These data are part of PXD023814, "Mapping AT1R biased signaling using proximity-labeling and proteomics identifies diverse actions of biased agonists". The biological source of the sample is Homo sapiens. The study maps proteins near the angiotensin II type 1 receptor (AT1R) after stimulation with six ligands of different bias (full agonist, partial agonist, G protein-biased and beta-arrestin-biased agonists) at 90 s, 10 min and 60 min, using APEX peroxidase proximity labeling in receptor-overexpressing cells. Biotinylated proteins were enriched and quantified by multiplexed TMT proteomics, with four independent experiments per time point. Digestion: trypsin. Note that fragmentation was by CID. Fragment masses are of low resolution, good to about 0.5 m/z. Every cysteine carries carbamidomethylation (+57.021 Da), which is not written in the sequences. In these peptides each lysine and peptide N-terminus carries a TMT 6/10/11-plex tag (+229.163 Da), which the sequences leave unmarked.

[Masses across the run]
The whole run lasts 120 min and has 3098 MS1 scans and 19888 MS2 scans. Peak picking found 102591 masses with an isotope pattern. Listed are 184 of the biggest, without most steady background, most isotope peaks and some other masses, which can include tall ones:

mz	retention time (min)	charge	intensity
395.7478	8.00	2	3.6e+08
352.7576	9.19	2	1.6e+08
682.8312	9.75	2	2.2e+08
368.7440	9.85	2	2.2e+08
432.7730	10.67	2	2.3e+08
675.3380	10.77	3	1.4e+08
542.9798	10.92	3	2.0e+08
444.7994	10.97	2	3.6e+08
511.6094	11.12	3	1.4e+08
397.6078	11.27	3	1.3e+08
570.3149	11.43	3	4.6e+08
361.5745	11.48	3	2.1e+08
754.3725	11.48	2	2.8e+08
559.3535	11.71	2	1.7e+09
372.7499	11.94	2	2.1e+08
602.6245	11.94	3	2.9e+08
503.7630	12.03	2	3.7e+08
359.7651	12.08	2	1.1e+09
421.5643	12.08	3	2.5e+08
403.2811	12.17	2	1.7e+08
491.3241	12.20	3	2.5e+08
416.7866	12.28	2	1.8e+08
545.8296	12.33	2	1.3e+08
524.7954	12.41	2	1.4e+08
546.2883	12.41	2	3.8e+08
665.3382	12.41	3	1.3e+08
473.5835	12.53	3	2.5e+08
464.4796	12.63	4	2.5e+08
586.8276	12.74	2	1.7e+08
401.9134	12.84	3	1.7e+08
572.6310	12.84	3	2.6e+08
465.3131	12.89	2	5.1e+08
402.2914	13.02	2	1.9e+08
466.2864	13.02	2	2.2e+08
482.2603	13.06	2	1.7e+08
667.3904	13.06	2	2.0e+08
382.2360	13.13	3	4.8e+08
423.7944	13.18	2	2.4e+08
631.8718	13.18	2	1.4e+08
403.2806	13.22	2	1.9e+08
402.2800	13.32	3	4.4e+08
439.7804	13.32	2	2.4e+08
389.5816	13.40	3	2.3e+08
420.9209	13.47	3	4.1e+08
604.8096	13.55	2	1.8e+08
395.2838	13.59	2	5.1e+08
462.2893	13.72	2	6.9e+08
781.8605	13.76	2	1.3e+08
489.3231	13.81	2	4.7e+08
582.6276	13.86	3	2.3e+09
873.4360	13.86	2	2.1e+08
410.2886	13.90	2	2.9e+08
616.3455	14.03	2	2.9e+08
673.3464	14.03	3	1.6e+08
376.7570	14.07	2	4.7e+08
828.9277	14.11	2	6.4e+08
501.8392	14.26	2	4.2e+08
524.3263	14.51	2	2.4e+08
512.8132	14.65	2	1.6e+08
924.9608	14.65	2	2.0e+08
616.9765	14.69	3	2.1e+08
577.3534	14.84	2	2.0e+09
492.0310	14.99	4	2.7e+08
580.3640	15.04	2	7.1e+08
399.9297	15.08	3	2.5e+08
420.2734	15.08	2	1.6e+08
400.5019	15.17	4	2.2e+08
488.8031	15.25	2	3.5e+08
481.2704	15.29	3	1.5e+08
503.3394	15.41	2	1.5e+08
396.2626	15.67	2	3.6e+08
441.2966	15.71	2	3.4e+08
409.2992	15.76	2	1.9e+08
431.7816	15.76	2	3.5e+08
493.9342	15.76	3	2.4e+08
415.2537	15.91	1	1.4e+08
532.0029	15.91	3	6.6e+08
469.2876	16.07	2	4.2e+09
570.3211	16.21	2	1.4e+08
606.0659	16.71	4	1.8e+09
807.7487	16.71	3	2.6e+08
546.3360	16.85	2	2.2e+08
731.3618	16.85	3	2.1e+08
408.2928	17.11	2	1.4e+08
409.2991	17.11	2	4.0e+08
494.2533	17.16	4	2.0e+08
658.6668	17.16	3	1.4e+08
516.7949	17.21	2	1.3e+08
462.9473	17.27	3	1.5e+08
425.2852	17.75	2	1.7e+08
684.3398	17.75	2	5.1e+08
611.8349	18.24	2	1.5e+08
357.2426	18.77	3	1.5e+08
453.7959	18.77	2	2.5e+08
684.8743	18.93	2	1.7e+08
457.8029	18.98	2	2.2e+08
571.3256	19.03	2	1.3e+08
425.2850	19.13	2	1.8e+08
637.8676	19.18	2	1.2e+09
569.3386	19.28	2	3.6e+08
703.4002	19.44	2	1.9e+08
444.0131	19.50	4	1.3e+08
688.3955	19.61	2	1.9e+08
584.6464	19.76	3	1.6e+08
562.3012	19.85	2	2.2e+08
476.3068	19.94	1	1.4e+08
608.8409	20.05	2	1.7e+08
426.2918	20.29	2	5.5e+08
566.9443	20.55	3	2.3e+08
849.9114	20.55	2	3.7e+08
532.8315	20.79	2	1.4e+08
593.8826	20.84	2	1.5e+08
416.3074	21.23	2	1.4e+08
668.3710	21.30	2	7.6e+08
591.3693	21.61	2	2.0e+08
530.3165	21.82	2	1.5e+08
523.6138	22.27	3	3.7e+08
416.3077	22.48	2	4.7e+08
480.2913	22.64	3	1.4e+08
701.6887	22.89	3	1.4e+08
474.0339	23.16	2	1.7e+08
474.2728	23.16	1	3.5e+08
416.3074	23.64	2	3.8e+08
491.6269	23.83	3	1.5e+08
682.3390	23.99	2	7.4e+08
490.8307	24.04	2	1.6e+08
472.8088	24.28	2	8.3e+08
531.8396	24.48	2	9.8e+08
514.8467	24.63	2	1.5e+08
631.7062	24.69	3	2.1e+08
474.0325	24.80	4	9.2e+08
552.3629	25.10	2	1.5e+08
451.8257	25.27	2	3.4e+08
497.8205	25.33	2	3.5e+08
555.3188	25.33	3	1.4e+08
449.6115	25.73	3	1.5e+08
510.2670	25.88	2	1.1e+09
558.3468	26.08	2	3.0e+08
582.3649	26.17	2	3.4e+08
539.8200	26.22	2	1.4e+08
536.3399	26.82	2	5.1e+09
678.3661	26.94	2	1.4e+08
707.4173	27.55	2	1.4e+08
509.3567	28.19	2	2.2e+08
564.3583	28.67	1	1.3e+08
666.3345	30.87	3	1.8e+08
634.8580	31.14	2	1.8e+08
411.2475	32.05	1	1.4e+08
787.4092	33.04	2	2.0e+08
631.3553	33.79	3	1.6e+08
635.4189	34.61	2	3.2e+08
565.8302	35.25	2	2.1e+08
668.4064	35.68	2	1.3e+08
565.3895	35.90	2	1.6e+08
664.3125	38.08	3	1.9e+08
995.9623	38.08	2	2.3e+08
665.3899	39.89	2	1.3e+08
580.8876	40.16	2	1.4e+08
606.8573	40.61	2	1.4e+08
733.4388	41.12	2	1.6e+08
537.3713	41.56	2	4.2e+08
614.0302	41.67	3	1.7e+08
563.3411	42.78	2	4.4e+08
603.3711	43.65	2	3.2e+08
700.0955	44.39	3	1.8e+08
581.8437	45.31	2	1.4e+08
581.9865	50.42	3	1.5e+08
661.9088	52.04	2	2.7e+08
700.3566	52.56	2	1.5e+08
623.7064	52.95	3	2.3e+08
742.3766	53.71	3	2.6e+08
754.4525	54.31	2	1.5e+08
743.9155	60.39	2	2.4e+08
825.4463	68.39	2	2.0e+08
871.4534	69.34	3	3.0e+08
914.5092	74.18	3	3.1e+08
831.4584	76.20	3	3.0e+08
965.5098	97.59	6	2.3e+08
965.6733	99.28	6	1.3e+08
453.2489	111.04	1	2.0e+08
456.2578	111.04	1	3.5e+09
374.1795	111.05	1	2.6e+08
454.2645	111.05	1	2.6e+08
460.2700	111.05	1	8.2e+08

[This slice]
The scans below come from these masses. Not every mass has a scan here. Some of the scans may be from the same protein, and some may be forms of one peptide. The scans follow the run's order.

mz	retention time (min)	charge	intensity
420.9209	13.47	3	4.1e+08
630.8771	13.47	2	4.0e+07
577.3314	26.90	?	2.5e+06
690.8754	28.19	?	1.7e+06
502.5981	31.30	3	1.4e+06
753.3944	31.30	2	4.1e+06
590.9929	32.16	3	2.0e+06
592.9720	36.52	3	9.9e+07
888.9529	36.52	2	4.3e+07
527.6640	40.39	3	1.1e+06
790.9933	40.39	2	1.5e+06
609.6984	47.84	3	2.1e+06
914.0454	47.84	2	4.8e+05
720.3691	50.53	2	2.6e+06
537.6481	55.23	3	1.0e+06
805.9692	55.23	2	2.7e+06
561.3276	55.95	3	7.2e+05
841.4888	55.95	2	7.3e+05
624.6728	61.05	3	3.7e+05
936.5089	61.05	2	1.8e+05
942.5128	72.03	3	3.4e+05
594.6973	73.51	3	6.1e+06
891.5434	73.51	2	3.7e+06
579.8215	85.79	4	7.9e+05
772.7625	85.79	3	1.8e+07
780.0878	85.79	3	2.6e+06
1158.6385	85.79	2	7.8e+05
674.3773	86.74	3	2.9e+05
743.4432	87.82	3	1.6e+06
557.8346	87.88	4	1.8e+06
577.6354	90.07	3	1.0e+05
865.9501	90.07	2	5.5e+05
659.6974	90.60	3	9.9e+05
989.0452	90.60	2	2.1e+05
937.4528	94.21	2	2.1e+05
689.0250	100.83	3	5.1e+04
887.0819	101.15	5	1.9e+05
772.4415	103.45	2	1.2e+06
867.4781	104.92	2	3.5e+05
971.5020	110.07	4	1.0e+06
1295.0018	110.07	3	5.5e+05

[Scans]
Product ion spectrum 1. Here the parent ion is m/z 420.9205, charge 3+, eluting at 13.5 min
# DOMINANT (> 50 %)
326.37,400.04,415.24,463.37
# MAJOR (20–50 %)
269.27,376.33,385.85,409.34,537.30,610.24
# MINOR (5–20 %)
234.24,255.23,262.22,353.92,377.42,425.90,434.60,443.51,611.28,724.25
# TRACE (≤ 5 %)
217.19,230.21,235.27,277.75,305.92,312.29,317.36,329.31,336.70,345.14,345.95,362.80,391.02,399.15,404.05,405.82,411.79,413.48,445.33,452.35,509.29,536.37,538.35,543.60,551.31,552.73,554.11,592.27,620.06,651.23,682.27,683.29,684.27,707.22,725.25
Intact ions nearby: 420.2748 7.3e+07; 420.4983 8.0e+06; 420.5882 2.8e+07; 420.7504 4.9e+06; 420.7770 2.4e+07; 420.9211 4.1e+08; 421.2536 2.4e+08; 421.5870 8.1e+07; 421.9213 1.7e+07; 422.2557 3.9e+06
Ion assignments: [(326.37, "b4^2"), (463.37, "y2"), (400.04, "b5^2 or b2"), (415.24, "prec-H2O^3"), (537.30, "b3"), (610.24, "y3"), (376.33, "y1"), (269.27, "b3^2"), (434.60, "b6-H2O^2 or b6-NH3^2"), (353.92, "y4-H2O^2"), (377.42, "y1+i"), (611.28, "y3+i"), (724.25, "y4"), (538.35, "b3+i"), (362.80, "y4^2"), (509.29, "a3"), (651.23, "b4"), (725.25, "y4+i")]
Hits:
- VAHNFSK, high

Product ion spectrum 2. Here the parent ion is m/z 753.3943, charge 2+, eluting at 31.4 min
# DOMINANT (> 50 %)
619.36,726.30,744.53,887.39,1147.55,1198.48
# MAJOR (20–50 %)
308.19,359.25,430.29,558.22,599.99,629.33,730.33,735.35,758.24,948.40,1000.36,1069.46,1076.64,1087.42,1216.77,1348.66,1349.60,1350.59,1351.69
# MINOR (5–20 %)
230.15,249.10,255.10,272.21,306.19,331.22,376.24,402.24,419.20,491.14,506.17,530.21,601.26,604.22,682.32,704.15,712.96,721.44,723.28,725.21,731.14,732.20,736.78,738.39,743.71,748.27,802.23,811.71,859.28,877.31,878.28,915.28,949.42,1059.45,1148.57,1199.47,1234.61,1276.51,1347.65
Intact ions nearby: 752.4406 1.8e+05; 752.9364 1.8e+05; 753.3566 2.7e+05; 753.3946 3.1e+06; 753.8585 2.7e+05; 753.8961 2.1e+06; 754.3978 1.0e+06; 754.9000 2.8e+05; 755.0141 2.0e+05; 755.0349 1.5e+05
Ion assignments: [(619.36, "y5"), (887.39, "b6"), (744.53, "prec-H2O^2"), (1147.55, "y10"), (558.22, "b3"), (359.25, "b1"), (629.33, "b4"), (948.40, "y8"), (1076.64, "y9"), (758.24, "b5"), (1069.46, "b8-H2O"), (730.33, "y6-H2O or a5"), (1000.36, "b7"), (1087.42, "b8"), (430.29, "b2"), (748.27, "y6"), (877.31, "y7"), (255.10, "y2-NH3"), (331.22, "a1"), (506.17, "y4"), (402.24, "a2"), (1234.61, "b9"), (1148.57, "y10+i"), (878.28, "y7+i"), (272.21, "y2"), (949.42, "y8+i"), (530.21, "a3"), (419.20, "y3")]
Hits:
- EAQAEELSFPR, high

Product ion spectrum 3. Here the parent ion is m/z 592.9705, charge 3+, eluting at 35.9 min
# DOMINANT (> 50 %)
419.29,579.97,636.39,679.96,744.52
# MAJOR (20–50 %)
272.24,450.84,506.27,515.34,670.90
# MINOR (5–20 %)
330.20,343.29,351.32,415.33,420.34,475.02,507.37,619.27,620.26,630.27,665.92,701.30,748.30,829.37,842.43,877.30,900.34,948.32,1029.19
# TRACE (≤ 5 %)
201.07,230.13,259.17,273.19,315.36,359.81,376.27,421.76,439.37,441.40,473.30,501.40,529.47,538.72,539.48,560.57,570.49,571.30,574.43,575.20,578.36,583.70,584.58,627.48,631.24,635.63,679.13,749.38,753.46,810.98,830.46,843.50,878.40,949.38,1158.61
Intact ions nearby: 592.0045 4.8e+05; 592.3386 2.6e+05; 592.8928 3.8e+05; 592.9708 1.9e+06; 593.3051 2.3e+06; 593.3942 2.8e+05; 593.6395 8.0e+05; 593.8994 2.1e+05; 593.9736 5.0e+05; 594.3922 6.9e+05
Relative to scan 2, the neutral mass is about 271.12 Da heavier. Recurring here: scan 2's y2, y3, y4, y5, y6, y7 and y8. Shifted by that mass: that scan's b1 to 630.27 (b4 here), b2 to 701.30 (b5 here), b3 to 829.37 (b6 here), b4 to 900.34 (b7 here), b6 to 1158.61 (b9 here).
Ion assignments: [(679.96, "b11^2"), (419.29, "y3"), (744.52, "b12-H2O^2"), (636.39, "b10^2"), (579.97, "b9^2"), (506.27, "y4"), (670.90, "b11-H2O^2"), (272.24, "y2"), (450.84, "b7^2"), (515.34, "b8^2"), (619.27, "y5"), (829.37, "b6"), (630.27, "b4"), (748.30, "y6"), (351.32, "b5^2"), (877.30, "y7"), (415.33, "b6^2"), (420.34, "y3+i"), (900.34, "b7"), (701.30, "b5"), (507.37, "y4+i"), (948.32, "y8"), (620.26, "y5+i"), (753.46, "b12^2"), (501.40, "b3"), (878.40, "y7+i"), (830.46, "b6+i"), (631.24, "b4+i"), (949.38, "y8+i"), (1158.61, "b9"), (538.72, "y9^2"), (749.38, "y6+i"), (473.30, "a3"), (574.43, "y10^2"), (439.37, "y7^2")]
Hits:
- AEAEAQAEELSFPR, high

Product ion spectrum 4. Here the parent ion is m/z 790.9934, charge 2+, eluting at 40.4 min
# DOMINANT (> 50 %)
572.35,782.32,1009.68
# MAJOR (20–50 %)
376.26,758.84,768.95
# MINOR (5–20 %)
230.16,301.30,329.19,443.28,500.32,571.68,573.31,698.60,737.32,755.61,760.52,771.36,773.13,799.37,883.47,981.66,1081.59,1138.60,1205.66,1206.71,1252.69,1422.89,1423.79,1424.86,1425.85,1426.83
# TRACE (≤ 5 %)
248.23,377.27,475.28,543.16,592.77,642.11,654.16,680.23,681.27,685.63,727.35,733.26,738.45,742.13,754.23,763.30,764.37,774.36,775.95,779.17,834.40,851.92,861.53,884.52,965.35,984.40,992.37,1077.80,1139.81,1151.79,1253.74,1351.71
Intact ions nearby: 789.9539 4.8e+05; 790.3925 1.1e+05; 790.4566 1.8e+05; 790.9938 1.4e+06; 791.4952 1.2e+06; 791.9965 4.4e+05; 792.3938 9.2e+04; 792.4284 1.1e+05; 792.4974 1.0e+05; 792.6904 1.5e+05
Ion assignments: [(572.35, "y3"), (1009.68, "b8"), (376.26, "y1"), (799.37, "b6"), (1205.66, "b10"), (443.28, "b2"), (573.31, "y3+i"), (1252.69, "y10"), (500.32, "b3"), (1081.59, "y8"), (329.19, "b1"), (1138.60, "y9"), (771.36, "a6"), (883.47, "y6"), (301.30, "a1"), (1206.71, "b10+i"), (1253.74, "y10+i"), (377.27, "y1+i"), (884.52, "y6+i"), (681.27, "b5-NH3"), (475.28, "y2")]
Hits:
- VNGPTTPIPVK, high

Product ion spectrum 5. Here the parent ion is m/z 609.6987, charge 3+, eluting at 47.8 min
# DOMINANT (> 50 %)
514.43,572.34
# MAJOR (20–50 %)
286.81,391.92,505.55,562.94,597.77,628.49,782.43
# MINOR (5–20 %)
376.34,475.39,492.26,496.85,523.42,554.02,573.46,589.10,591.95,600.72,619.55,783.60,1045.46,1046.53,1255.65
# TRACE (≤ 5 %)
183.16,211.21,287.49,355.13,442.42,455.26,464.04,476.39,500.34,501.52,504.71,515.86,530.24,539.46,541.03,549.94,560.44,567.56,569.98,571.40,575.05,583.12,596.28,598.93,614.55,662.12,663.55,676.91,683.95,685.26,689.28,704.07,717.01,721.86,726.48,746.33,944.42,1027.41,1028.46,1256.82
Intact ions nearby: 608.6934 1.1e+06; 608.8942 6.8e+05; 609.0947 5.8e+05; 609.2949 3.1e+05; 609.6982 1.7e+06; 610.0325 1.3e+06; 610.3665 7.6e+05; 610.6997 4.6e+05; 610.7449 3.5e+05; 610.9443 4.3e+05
Relative to scan 4, the neutral mass is about 246.10 Da heavier. Shared peaks include that scan's y1, y2 and y3. Moved by the same mass: that scan's b2 to 689.28 (b4 here), b3 to 746.33 (b5 here), b6 to 1045.46 (b8 here), b8 to 1255.65 (b10 here).
Ion assignments: [(572.34, "y3"), (514.43, "b8-H2O^2"), (628.49, "b10^2"), (286.81, "y3^2"), (782.43, "y5"), (562.94, "b9-H2O^2"), (391.92, "y5^2"), (1045.46, "b8"), (573.46, "y3+i"), (619.55, "b10-H2O^2"), (376.34, "y1"), (523.42, "b8^2"), (1255.65, "b10"), (1046.53, "b8+i"), (783.60, "y5+i"), (475.39, "y2"), (442.42, "y6^2"), (1256.82, "b10+i"), (746.33, "b5"), (944.42, "b7"), (689.28, "b4"), (685.26, "y4"), (569.98, "y9^2"), (726.48, "b12^2")]
Hits:
- VM(+15.99)VNGPTTPIPVK, high

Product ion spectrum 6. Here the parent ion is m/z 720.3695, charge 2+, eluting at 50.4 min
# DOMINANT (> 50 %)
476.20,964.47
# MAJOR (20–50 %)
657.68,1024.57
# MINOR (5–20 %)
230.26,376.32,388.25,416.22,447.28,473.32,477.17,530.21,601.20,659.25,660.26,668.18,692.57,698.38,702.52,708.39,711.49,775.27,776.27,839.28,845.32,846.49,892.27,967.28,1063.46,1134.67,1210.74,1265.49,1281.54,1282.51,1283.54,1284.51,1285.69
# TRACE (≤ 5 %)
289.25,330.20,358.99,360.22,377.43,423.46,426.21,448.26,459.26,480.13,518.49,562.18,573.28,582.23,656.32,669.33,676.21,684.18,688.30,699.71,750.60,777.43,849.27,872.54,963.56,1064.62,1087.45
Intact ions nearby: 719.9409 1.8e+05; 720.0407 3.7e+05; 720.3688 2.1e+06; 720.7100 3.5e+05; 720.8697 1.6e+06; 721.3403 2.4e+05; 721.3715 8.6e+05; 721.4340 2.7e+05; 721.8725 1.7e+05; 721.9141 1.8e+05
Ion assignments: [(964.47, "b7"), (476.20, "y4"), (1024.57, "y10"), (702.52, "b5"), (601.20, "b4"), (1134.67, "b9"), (711.49, "prec-H2O^2"), (416.22, "b1"), (1063.46, "b8"), (477.17, "y4+i"), (1265.49, "b10"), (473.32, "b2"), (388.25, "a1"), (530.21, "b3"), (839.28, "y7"), (849.27, "b6"), (289.25, "y2-NH3"), (459.26, "y4-NH3"), (360.22, "y3-NH3"), (1064.62, "b8+i")]
Hits:
- WGGATFDVAMR, high

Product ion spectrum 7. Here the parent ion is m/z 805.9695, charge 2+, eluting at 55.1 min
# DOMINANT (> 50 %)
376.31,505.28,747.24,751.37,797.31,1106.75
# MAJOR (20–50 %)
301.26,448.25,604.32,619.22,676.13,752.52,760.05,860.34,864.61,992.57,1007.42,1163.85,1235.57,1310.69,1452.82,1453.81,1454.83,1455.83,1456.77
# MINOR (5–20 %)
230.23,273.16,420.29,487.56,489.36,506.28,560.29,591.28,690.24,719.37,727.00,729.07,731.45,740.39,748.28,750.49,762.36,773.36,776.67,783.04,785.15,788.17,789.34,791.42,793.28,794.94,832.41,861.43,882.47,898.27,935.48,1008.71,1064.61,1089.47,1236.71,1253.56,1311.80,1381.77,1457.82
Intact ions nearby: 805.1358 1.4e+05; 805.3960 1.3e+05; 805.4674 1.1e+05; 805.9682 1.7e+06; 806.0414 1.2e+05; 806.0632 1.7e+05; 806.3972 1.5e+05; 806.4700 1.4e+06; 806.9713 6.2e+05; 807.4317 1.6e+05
Ion assignments: [(797.31, "prec-H2O^2"), (505.28, "y2 or b3"), (751.37, "y4"), (1106.75, "y8"), (376.31, "y1"), (747.24, "b6"), (864.61, "y5"), (860.34, "b7"), (1007.42, "b8"), (1163.85, "y9"), (604.32, "y3"), (1235.57, "b10"), (992.57, "y7"), (1310.69, "y10"), (752.52, "y4+i"), (619.22, "b4"), (301.26, "b1"), (676.13, "b5"), (448.25, "b2"), (719.37, "a6"), (1236.71, "b10+i"), (1311.80, "y10+i"), (935.48, "y6"), (861.43, "b7+i"), (273.16, "a1"), (420.29, "a2"), (748.28, "b6+i"), (591.28, "a4"), (832.41, "a7")]
Hits:
- AFGNGALFVEK, high

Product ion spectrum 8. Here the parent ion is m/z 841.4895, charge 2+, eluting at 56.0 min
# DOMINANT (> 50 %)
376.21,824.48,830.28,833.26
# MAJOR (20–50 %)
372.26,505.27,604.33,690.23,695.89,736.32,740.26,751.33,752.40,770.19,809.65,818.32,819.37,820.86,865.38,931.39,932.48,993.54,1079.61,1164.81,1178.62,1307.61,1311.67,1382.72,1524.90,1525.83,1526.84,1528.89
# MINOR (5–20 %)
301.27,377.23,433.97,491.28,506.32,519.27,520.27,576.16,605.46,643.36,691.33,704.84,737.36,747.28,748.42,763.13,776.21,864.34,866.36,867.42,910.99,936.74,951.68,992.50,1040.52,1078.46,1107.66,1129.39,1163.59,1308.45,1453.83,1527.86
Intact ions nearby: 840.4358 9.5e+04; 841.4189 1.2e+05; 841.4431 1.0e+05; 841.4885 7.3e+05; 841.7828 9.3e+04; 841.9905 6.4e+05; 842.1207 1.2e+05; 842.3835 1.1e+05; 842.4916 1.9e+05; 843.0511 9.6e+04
Against scan 7, the neutral mass is about 71.04 Da heavier. Shared peaks include scan 7's b1, y1, y3, y4, y5, y7 and y9. Moved by the same mass: that scan's b2 to 519.27 (b3 here), b4 to 690.23 (b5 here), b5 to 747.28 (b6 here), b6 to 818.32 (b7 here), b7 to 931.39 (b8 here).
Ion assignments: [(833.26, "prec-NH3^2"), (376.21, "y1"), (505.27, "y2"), (751.33, "y4"), (818.32, "b7"), (690.23, "b5"), (604.33, "y3"), (931.39, "b8"), (372.26, "b2"), (519.27, "b3"), (301.27, "b1"), (747.28, "b6"), (864.34, "y5"), (1163.59, "y9"), (377.23, "y1+i"), (506.32, "y2+i"), (1078.46, "b9"), (992.50, "y7"), (576.16, "b4"), (491.28, "a3"), (748.42, "b6+i")]
Hits:
- AAFGNGALFVEK, high

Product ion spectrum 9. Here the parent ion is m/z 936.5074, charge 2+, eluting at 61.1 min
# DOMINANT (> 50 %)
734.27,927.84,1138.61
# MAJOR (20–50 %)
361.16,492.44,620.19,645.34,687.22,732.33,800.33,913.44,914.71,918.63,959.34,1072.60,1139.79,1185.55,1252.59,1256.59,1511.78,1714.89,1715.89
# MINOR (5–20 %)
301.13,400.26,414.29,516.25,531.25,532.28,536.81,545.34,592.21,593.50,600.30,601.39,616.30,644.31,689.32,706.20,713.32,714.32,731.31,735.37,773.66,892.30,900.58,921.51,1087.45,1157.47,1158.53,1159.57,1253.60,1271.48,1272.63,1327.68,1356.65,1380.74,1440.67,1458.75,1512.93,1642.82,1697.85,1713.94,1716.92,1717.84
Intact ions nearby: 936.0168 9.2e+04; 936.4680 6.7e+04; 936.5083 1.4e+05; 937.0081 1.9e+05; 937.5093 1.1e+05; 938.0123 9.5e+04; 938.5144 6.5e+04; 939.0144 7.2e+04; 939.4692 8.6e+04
Ion assignments: [(1138.61, "y10"), (734.27, "b4"), (927.84, "prec-H2O^2"), (620.19, "b3"), (1252.59, "y11"), (1072.60, "b7"), (1139.79, "y10+i"), (1511.78, "y13"), (913.44, "y8"), (800.33, "y7"), (959.34, "b6"), (361.16, "b1"), (1256.59, "b9"), (687.22, "y6"), (1185.55, "b8"), (1697.85, "b13"), (1380.74, "y12"), (1253.60, "y11+i"), (706.20, "a4"), (735.37, "b4+i"), (1327.68, "b10"), (616.30, "y5"), (1512.93, "y13+i"), (1440.67, "b11"), (592.21, "a3"), (545.34, "y4")]
Hits:
- MMQNPQILAALQER, high

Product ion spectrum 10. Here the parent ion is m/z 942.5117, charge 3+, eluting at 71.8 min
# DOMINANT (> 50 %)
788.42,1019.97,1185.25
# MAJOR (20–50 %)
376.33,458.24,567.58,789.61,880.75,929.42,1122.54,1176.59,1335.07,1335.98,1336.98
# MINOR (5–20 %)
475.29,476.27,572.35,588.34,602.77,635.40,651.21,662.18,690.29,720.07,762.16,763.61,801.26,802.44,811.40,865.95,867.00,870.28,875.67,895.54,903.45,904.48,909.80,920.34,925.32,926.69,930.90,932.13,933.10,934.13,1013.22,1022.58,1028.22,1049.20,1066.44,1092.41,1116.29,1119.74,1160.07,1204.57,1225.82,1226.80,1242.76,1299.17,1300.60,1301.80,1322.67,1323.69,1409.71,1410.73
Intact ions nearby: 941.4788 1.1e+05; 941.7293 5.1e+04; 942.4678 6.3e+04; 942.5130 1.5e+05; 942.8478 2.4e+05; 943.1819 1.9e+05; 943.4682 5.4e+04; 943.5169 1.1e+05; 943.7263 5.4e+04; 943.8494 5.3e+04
Ion assignments: -
Hits: unidentified

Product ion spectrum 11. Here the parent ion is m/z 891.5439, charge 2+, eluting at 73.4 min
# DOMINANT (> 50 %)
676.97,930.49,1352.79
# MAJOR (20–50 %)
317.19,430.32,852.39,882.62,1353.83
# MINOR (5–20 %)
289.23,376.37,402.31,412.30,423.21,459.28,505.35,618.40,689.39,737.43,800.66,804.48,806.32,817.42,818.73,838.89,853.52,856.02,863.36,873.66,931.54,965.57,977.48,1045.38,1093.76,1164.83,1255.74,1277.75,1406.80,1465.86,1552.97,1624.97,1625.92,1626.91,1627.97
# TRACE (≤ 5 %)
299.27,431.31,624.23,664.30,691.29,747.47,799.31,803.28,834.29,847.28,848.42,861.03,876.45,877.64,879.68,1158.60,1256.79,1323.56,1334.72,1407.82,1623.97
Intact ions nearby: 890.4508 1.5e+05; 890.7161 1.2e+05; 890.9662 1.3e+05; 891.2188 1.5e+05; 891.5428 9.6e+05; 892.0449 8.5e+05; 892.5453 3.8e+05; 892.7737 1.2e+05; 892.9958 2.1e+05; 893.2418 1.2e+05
Ion assignments: [(1352.79, "y10"), (676.97, "y10^2"), (930.49, "y6"), (852.39, "b6"), (430.32, "b2"), (1353.83, "y10+i"), (882.62, "prec-H2O^2"), (317.19, "b1"), (376.37, "y1"), (402.31, "a2"), (689.39, "y4"), (1255.74, "y9"), (618.40, "y3"), (505.35, "y2"), (931.54, "y6+i"), (1093.76, "b8"), (817.42, "y5"), (1406.80, "b11"), (1164.83, "b9"), (853.52, "b6+i"), (412.30, "b2-H2O"), (1465.86, "y11"), (965.57, "b7"), (737.43, "b5"), (1277.75, "b10"), (289.23, "a1"), (431.31, "b2+i"), (1158.60, "y8"), (1334.72, "y10-H2O"), (1256.79, "y9+i"), (1407.82, "b11+i")]
Hits:
- SLPPLDLQALEK, high

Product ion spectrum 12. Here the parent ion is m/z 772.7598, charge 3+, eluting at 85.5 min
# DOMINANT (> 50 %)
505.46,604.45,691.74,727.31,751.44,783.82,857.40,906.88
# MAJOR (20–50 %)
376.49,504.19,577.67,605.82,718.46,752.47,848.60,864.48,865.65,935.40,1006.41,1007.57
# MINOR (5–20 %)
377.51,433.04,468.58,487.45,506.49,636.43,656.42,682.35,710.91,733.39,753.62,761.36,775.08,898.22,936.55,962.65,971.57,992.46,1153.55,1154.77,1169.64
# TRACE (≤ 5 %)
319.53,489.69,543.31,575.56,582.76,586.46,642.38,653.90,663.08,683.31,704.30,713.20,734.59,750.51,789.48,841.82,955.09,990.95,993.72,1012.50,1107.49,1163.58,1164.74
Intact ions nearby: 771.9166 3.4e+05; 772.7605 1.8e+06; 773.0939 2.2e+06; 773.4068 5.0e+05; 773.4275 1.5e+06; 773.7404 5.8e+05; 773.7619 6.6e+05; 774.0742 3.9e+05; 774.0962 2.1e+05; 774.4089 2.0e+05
Relative to scan 8, this peptide measures about 634.29 Da heavier. The peaks in common include scan 8's y2, y3, y7 and y9. Moved by the same mass: scan 8's b2 to 1006.41 (b8 here), b3 to 1153.55 (b9 here).
Ion assignments: [(727.31, "y12^2 or b13^2"), (857.40, "b15^2"), (691.74, "y11^2 or b12^2"), (906.88, "b16^2"), (505.46, "y2"), (751.44, "y4 or b5"), (783.82, "y13^2 or b14^2"), (604.45, "y3"), (864.48, "y5 or b6"), (605.82, "b10^2"), (376.49, "y1 or y4^2"), (1006.41, "b8"), (577.67, "b9^2"), (935.40, "b7 or y6"), (468.58, "y6^2 or b7^2"), (506.49, "y2+i"), (1153.55, "b9"), (992.46, "y7"), (663.08, "b11^2"), (586.46, "y3-H2O"), (1163.58, "y9")]
Hits:
- AYSEALAAFGNGALFVEK, high

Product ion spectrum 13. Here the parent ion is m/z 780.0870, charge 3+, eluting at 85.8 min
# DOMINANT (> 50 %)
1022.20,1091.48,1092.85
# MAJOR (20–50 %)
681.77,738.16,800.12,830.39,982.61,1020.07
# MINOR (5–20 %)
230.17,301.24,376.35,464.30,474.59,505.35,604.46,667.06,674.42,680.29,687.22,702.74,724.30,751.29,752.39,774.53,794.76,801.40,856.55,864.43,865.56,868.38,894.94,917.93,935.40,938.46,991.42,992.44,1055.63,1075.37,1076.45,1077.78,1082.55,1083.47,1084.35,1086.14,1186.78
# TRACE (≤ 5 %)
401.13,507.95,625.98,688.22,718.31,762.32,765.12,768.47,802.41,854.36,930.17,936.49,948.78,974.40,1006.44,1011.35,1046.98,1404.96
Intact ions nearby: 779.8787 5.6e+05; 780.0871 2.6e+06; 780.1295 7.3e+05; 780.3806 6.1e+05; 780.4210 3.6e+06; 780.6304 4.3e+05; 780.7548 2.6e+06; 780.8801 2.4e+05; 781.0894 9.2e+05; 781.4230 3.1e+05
Ion assignments: [(830.39, "y14^2"), (738.16, "y12^2"), (938.46, "y16^2"), (751.29, "b5"), (868.38, "y5-H2O"), (794.76, "y13^2"), (376.35, "y1"), (702.74, "y11^2"), (680.29, "b4"), (752.39, "b5+i"), (864.43, "b6"), (935.40, "b7"), (301.24, "b1"), (667.06, "y10^2"), (464.30, "b2"), (507.95, "y7^2"), (1006.44, "b8"), (936.49, "b7+i")]
Hits:
- AYSEALAAFGNGALFVEK with a sodium ion in place of a proton (+21.982 Da); the site is not settled, fairly high

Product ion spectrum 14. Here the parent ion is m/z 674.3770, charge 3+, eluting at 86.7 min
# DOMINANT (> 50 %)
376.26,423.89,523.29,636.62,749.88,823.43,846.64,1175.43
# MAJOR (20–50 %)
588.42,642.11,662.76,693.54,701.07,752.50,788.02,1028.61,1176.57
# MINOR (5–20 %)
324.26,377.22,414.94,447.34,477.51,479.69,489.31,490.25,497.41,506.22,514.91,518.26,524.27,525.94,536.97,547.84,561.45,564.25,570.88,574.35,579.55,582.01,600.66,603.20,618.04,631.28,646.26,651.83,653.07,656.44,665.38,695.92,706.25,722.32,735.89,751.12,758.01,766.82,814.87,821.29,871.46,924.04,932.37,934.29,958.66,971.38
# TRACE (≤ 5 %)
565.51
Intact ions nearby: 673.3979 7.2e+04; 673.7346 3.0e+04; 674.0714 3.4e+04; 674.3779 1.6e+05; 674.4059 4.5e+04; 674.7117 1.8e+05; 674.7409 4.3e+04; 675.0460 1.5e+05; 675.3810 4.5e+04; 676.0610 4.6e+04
Ion assignments: [(749.88, "b11^2"), (423.89, "y5^2"), (523.29, "y2"), (846.64, "y5"), (636.62, "y3"), (823.43, "b12^2"), (376.26, "y1"), (1175.43, "b8"), (588.42, "b8^2"), (693.54, "b10^2"), (1028.61, "b7"), (1176.57, "b8+i"), (514.91, "b7^2"), (579.55, "b8-H2O^2"), (524.27, "y2+i"), (377.22, "y1+i"), (971.38, "b6"), (497.41, "y6^2"), (477.51, "b6-H2O^2"), (525.94, "y7^2"), (565.51, "a3")]
Hits:
- EFSNTYGFPIIFK, high

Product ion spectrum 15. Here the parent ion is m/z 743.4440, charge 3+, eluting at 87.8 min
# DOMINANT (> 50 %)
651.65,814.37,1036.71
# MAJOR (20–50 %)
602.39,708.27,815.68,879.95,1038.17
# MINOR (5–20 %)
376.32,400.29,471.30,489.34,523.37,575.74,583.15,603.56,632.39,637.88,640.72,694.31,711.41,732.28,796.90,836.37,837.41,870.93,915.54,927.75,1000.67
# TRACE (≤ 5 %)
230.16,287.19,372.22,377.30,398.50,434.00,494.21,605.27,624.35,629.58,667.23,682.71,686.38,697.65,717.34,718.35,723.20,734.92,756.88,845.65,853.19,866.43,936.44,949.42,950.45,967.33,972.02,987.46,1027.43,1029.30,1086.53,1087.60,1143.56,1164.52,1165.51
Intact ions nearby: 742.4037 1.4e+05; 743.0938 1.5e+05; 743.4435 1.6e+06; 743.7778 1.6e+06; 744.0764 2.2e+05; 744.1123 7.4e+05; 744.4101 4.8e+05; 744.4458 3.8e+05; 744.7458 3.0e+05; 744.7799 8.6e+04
Ion assignments: [(814.37, "b13^2"), (602.39, "y3"), (879.95, "y13^2"), (376.32, "y1"), (603.56, "y3+i"), (836.37, "y5"), (471.30, "b3"), (489.34, "y2"), (837.41, "y5+i"), (400.29, "b2"), (717.34, "y10^2"), (866.43, "b7"), (287.19, "b1"), (372.22, "a2"), (377.30, "y1+i")]
Hits:
- GLAPVQAYLHIPDIIK with a sodium ion in place of a proton (+21.982 Da) (unlocalised), fairly high

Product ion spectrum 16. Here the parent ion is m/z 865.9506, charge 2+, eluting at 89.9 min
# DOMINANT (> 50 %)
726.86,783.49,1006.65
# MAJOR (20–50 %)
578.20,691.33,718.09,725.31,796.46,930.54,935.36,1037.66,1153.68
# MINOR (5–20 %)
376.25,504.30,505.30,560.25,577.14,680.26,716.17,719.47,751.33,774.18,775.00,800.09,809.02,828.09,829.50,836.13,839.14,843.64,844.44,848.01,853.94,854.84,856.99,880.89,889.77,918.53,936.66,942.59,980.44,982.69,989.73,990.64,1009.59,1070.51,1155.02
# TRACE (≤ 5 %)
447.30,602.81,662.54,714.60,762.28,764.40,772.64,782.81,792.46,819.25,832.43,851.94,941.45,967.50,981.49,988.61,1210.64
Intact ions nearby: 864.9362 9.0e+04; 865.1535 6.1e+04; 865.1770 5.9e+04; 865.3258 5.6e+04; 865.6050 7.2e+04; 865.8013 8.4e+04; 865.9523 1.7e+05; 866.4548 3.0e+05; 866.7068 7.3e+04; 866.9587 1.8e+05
Against scan 12, the neutral mass is about 585.37 Da lighter. The peaks in common include scan 12's b8 and b9. Moved by the same mass: scan 12's y9 to 578.20 (y6 here).
Ion assignments: [(1006.65, "b8"), (725.31, "y7"), (1153.68, "b9"), (796.46, "y8"), (935.36, "b7"), (578.20, "y6"), (751.33, "b5"), (856.99, "prec-H2O^2"), (504.30, "y5-NH3"), (980.44, "y10"), (560.25, "y6-H2O"), (680.26, "b4"), (981.49, "y10+i"), (1210.64, "b10"), (988.61, "b8-H2O")]
Hits:
- AYSEALAAFGNGALF, fairly high

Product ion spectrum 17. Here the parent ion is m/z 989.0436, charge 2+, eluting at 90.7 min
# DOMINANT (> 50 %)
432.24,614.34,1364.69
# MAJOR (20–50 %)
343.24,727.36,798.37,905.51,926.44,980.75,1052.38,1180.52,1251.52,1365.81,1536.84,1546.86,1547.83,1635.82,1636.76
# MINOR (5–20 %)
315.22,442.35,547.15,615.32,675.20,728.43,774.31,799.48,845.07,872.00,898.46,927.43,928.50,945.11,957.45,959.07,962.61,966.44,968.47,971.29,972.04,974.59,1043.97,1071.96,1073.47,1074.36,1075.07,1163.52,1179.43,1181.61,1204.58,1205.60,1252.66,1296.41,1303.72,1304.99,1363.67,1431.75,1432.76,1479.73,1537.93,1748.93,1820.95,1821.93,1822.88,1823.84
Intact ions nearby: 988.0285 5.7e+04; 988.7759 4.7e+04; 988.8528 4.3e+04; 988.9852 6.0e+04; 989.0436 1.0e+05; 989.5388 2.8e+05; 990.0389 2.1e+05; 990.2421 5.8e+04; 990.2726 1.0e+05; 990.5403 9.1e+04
Ion assignments: [(614.34, "b4"), (432.24, "y4"), (926.44, "b7"), (798.37, "b6"), (727.36, "b5"), (343.24, "b1"), (1073.47, "b8"), (615.32, "b4+i"), (1204.58, "b9"), (1303.72, "b10"), (442.35, "b2"), (1205.60, "b9+i"), (927.43, "b7+i"), (728.43, "b5+i"), (1431.75, "b11"), (1363.67, "y12"), (315.22, "a1"), (799.48, "b6+i"), (1074.36, "b8+i"), (1179.43, "y10"), (898.46, "a7"), (1432.76, "b11+i")]
Hits:
- IVGDLAQFMVQNGLSR, high

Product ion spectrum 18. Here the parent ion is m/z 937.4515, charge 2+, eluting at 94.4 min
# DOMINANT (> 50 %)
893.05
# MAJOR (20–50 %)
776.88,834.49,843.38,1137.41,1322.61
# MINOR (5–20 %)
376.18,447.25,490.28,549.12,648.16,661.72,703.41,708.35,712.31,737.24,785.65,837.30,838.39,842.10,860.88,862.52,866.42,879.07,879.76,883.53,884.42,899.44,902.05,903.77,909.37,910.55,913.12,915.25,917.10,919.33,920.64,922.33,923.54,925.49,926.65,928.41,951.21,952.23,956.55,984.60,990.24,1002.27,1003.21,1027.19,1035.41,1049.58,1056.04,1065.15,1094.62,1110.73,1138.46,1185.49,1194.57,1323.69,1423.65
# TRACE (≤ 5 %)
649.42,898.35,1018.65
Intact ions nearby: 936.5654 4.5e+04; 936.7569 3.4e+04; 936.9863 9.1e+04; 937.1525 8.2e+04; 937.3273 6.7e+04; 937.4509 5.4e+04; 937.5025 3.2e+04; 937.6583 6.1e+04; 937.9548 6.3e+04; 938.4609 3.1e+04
Ion assignments: [(1137.41, "b7"), (1322.61, "b10"), (923.54, "y9 or a6"), (737.24, "y8"), (837.30, "b5"), (1138.46, "b7+i"), (951.21, "b6"), (1423.65, "b11"), (549.12, "a3"), (1194.57, "b8"), (928.41, "prec-H2O^2"), (490.28, "b2"), (708.35, "b4"), (952.23, "b6+i"), (1323.69, "b10+i"), (838.39, "b5+i")]
Hits:
- LFSMENWGGATFDVA, fairly high

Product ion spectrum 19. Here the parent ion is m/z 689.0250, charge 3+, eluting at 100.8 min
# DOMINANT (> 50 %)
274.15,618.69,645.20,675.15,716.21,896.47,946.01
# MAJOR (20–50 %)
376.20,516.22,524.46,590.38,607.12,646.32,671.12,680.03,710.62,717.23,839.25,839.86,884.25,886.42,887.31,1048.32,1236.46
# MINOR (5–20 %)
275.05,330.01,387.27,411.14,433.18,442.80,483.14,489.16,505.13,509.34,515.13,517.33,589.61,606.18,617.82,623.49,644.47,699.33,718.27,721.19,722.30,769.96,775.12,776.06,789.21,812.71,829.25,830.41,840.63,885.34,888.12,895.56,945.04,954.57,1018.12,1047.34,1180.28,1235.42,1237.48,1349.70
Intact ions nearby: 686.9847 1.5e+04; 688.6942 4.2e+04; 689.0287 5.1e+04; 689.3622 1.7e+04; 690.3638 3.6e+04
Ion assignments: [(896.47, "b13^2"), (645.20, "y5"), (618.69, "b8^2"), (946.01, "b14^2"), (716.21, "y6"), (274.15, "y2"), (675.15, "b9^2"), (710.62, "b10^2"), (886.42, "y8"), (516.22, "y4"), (646.32, "y5+i"), (717.23, "y6+i"), (839.86, "b12^2"), (1048.32, "b6"), (590.38, "b7^2"), (887.31, "y8+i"), (1236.46, "b8"), (387.27, "y3"), (722.30, "b4"), (1349.70, "b9"), (829.25, "y7"), (517.33, "y4+i"), (509.34, "y9^2"), (699.33, "y6-NH3"), (1237.48, "b8+i")]
Hits:
- YSLQ(+0.98)YYMGLAEELVR, medium

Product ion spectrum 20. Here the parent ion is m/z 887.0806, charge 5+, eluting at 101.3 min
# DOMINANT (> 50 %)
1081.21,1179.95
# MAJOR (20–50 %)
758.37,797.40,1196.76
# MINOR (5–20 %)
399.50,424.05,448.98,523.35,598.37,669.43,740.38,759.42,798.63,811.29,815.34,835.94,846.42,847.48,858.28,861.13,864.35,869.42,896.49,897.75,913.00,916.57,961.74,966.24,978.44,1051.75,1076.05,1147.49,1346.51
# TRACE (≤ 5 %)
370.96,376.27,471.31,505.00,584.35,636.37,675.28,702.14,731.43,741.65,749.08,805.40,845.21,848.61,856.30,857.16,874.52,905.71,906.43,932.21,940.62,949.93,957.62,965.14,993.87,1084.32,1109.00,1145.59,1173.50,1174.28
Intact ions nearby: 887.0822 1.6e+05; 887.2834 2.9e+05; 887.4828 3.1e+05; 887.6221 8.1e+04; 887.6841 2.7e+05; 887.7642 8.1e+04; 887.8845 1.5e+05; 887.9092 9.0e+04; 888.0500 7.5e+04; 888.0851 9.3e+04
Ion assignments: [(1081.21, "y27^3"), (758.37, "y11^2"), (1196.76, "y8-NH3"), (797.40, "b7"), (896.49, "b8"), (846.42, "y5"), (448.98, "b8^2"), (523.35, "y2"), (847.48, "y5+i"), (598.37, "b4"), (669.43, "b5"), (740.38, "b6"), (636.37, "y3"), (731.43, "y4-H2O"), (376.27, "y1")]
Hits:
- AIAIAAGVPVVPGTDAPITSLHEAHEFSNTYGFPIIFK with a sodium ion in place of a proton (+21.982 Da); the site is not settled, low

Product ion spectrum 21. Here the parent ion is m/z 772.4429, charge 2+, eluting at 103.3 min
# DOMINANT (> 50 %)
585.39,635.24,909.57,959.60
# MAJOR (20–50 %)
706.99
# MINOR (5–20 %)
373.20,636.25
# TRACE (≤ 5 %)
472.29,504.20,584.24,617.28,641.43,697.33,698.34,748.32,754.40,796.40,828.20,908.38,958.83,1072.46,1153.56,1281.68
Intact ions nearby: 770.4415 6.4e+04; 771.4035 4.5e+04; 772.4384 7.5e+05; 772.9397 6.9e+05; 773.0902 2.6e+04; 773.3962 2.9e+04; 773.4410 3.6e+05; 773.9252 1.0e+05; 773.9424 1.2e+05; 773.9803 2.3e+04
Ion assignments: [(585.39, "b3"), (909.57, "b6"), (959.60, "y8"), (635.24, "y5"), (636.25, "y5+i"), (373.20, "y3-H2O"), (472.29, "b2"), (796.40, "b5"), (1281.68, "b9"), (748.32, "y6"), (1153.56, "b8")]
Hits:
- ELIPNIPFQML, high

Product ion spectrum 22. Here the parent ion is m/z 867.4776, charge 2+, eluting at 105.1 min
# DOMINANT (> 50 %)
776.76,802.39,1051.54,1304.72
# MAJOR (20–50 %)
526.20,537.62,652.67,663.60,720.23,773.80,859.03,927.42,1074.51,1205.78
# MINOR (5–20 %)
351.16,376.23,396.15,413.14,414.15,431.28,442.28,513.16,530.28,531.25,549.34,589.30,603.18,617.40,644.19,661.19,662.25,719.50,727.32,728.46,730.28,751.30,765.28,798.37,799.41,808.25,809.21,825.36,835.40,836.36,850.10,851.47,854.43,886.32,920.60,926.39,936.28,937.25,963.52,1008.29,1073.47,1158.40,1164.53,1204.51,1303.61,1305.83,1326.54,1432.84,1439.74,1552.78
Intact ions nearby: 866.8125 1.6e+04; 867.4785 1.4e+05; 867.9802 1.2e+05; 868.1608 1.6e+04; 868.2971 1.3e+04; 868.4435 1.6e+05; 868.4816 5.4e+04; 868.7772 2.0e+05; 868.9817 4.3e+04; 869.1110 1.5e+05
Compared with scan 17, the neutral mass is about 243.13 Da lighter. Shared peaks include that scan's b2, b5, b6, b7, b8, b9 and b10. Shifted by that mass: scan 17's y10 to 936.28 (y8 here).
Ion assignments: [(926.39, "b7"), (1303.61, "b10"), (431.28, "y4"), (798.37, "b6"), (1073.47, "b8"), (414.15, "a2 or y4-NH3"), (530.28, "y5"), (1204.51, "b9"), (808.25, "y7"), (661.19, "y6"), (644.19, "y6-NH3"), (936.28, "y8"), (727.32, "b5"), (513.16, "y5-NH3"), (413.14, "y4-H2O"), (442.28, "b2"), (531.25, "y5+i")]
Hits:
- IVGDLAQFMVQNGL, fairly high

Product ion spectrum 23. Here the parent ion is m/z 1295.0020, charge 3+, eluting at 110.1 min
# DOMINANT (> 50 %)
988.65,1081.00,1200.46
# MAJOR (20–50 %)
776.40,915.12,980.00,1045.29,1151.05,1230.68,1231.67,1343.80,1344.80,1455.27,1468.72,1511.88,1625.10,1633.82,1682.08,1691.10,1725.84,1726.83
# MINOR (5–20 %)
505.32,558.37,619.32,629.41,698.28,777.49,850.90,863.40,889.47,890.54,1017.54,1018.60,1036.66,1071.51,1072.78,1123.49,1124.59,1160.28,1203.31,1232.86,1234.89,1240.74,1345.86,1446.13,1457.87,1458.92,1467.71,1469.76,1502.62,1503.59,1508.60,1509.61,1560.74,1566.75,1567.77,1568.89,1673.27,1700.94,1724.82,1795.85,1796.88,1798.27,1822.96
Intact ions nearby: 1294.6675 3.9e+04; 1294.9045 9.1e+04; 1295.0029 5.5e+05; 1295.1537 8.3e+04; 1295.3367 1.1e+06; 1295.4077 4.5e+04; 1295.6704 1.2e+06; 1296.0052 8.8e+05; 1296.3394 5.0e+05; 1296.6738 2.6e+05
Ion assignments: [(1230.68, "b9"), (1343.80, "b10"), (776.40, "b5"), (505.32, "y4"), (1724.82, "y15"), (1796.88, "y16+i"), (1467.71, "y12"), (1017.54, "b7"), (889.47, "b6"), (629.41, "b4"), (1795.85, "y16"), (863.40, "y7"), (1457.87, "b11"), (1123.49, "y9"), (890.54, "b6+i"), (777.49, "b5+i"), (558.37, "b3"), (1566.75, "y13"), (619.32, "y5")]
Hits:
- TNIAFLQNVLNNQQFLAGTVDTQFIDENPELF, high

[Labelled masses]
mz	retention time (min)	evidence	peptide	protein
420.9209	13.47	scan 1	VAHNFSK	PC
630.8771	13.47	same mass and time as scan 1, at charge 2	VAHNFSK	PC
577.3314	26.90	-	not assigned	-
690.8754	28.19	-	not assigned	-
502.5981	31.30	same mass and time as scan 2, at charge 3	EAQAEELSFPR	PC
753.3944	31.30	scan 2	EAQAEELSFPR	PC
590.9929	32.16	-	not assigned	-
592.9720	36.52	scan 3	AEAEAQAEELSFPR	PC
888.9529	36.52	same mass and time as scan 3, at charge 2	AEAEAQAEELSFPR	PC
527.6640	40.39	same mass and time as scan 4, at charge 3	VNGPTTPIPVK	PC
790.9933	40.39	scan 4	VNGPTTPIPVK	PC
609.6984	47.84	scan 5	VM(+15.99)VNGPTTPIPVK	PC
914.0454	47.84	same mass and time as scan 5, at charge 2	VM(+15.99)VNGPTTPIPVK	PC
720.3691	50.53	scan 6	WGGATFDVAMR	PC
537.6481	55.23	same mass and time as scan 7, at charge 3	AFGNGALFVEK	PC
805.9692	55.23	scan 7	AFGNGALFVEK	PC
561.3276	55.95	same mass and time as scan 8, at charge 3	AAFGNGALFVEK	PC
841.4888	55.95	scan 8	AAFGNGALFVEK	PC
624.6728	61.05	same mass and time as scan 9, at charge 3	MMQNPQILAALQER	NAP1L1
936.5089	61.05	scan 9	MMQNPQILAALQER	NAP1L1
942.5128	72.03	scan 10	not assigned	-
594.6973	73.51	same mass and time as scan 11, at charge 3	SLPPLDLQALEK	PC
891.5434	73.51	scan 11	SLPPLDLQALEK	PC
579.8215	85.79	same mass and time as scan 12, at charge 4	AYSEALAAFGNGALFVEK	PC
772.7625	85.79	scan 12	AYSEALAAFGNGALFVEK	PC
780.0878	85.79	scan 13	AYSEALAAFGNGALFVEK + a sodium ion in place of a proton (+21.982 Da) (site open)	PC
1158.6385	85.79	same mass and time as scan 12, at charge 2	AYSEALAAFGNGALFVEK	PC
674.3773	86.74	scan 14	EFSNTYGFPIIFK	PC
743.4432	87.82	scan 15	GLAPVQAYLHIPDIIK, carrying a sodium ion in place of a proton (+21.982 Da) at an undetermined site	PC
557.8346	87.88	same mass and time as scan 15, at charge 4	GLAPVQAYLHIPDIIK and a sodium ion in place of a proton (+21.982 Da), position not fixed by the fragments	PC
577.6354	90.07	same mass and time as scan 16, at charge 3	AYSEALAAFGNGALF	PC
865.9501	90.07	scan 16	AYSEALAAFGNGALF	PC
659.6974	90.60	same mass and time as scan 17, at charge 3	IVGDLAQFMVQNGLSR	PC
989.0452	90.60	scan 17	IVGDLAQFMVQNGLSR	PC
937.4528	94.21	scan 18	LFSMENWGGATFDVA	PC
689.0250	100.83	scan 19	YSLQ(+0.98)YYMGLAEELVR (uncertain)	PC, if the peptide is right
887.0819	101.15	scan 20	AIAIAAGVPVVPGTDAPITSLHEAHEFSNTYGFPIIFK, carrying a sodium ion in place of a proton (+21.982 Da) at an undetermined site (only a guess)	PC, if the peptide is right
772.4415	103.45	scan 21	ELIPNIPFQML	PC
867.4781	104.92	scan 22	IVGDLAQFMVQNGL	PC
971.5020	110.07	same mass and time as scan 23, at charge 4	TNIAFLQNVLNNQQFLAGTVDTQFIDENPELF	PC
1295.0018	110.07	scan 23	TNIAFLQNVLNNQQFLAGTVDTQFIDENPELF	PC

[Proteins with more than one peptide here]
- Scans 1, 2, 3, 4, 5, 6, 7, 8, 11, 12, 13, 14, 15, 16, 17, 18, 21, 22 and 23: 18 peptides of Pyruvate carboxylase, mitochondrial (PC, P11498). These scans cover residues 89-104, 182-194, 220-237, 457-488, 507-519, 594-617, 632-642, 913-942 and 981-992 of its 1178 residues. Scans 19 and 20 may belong here too.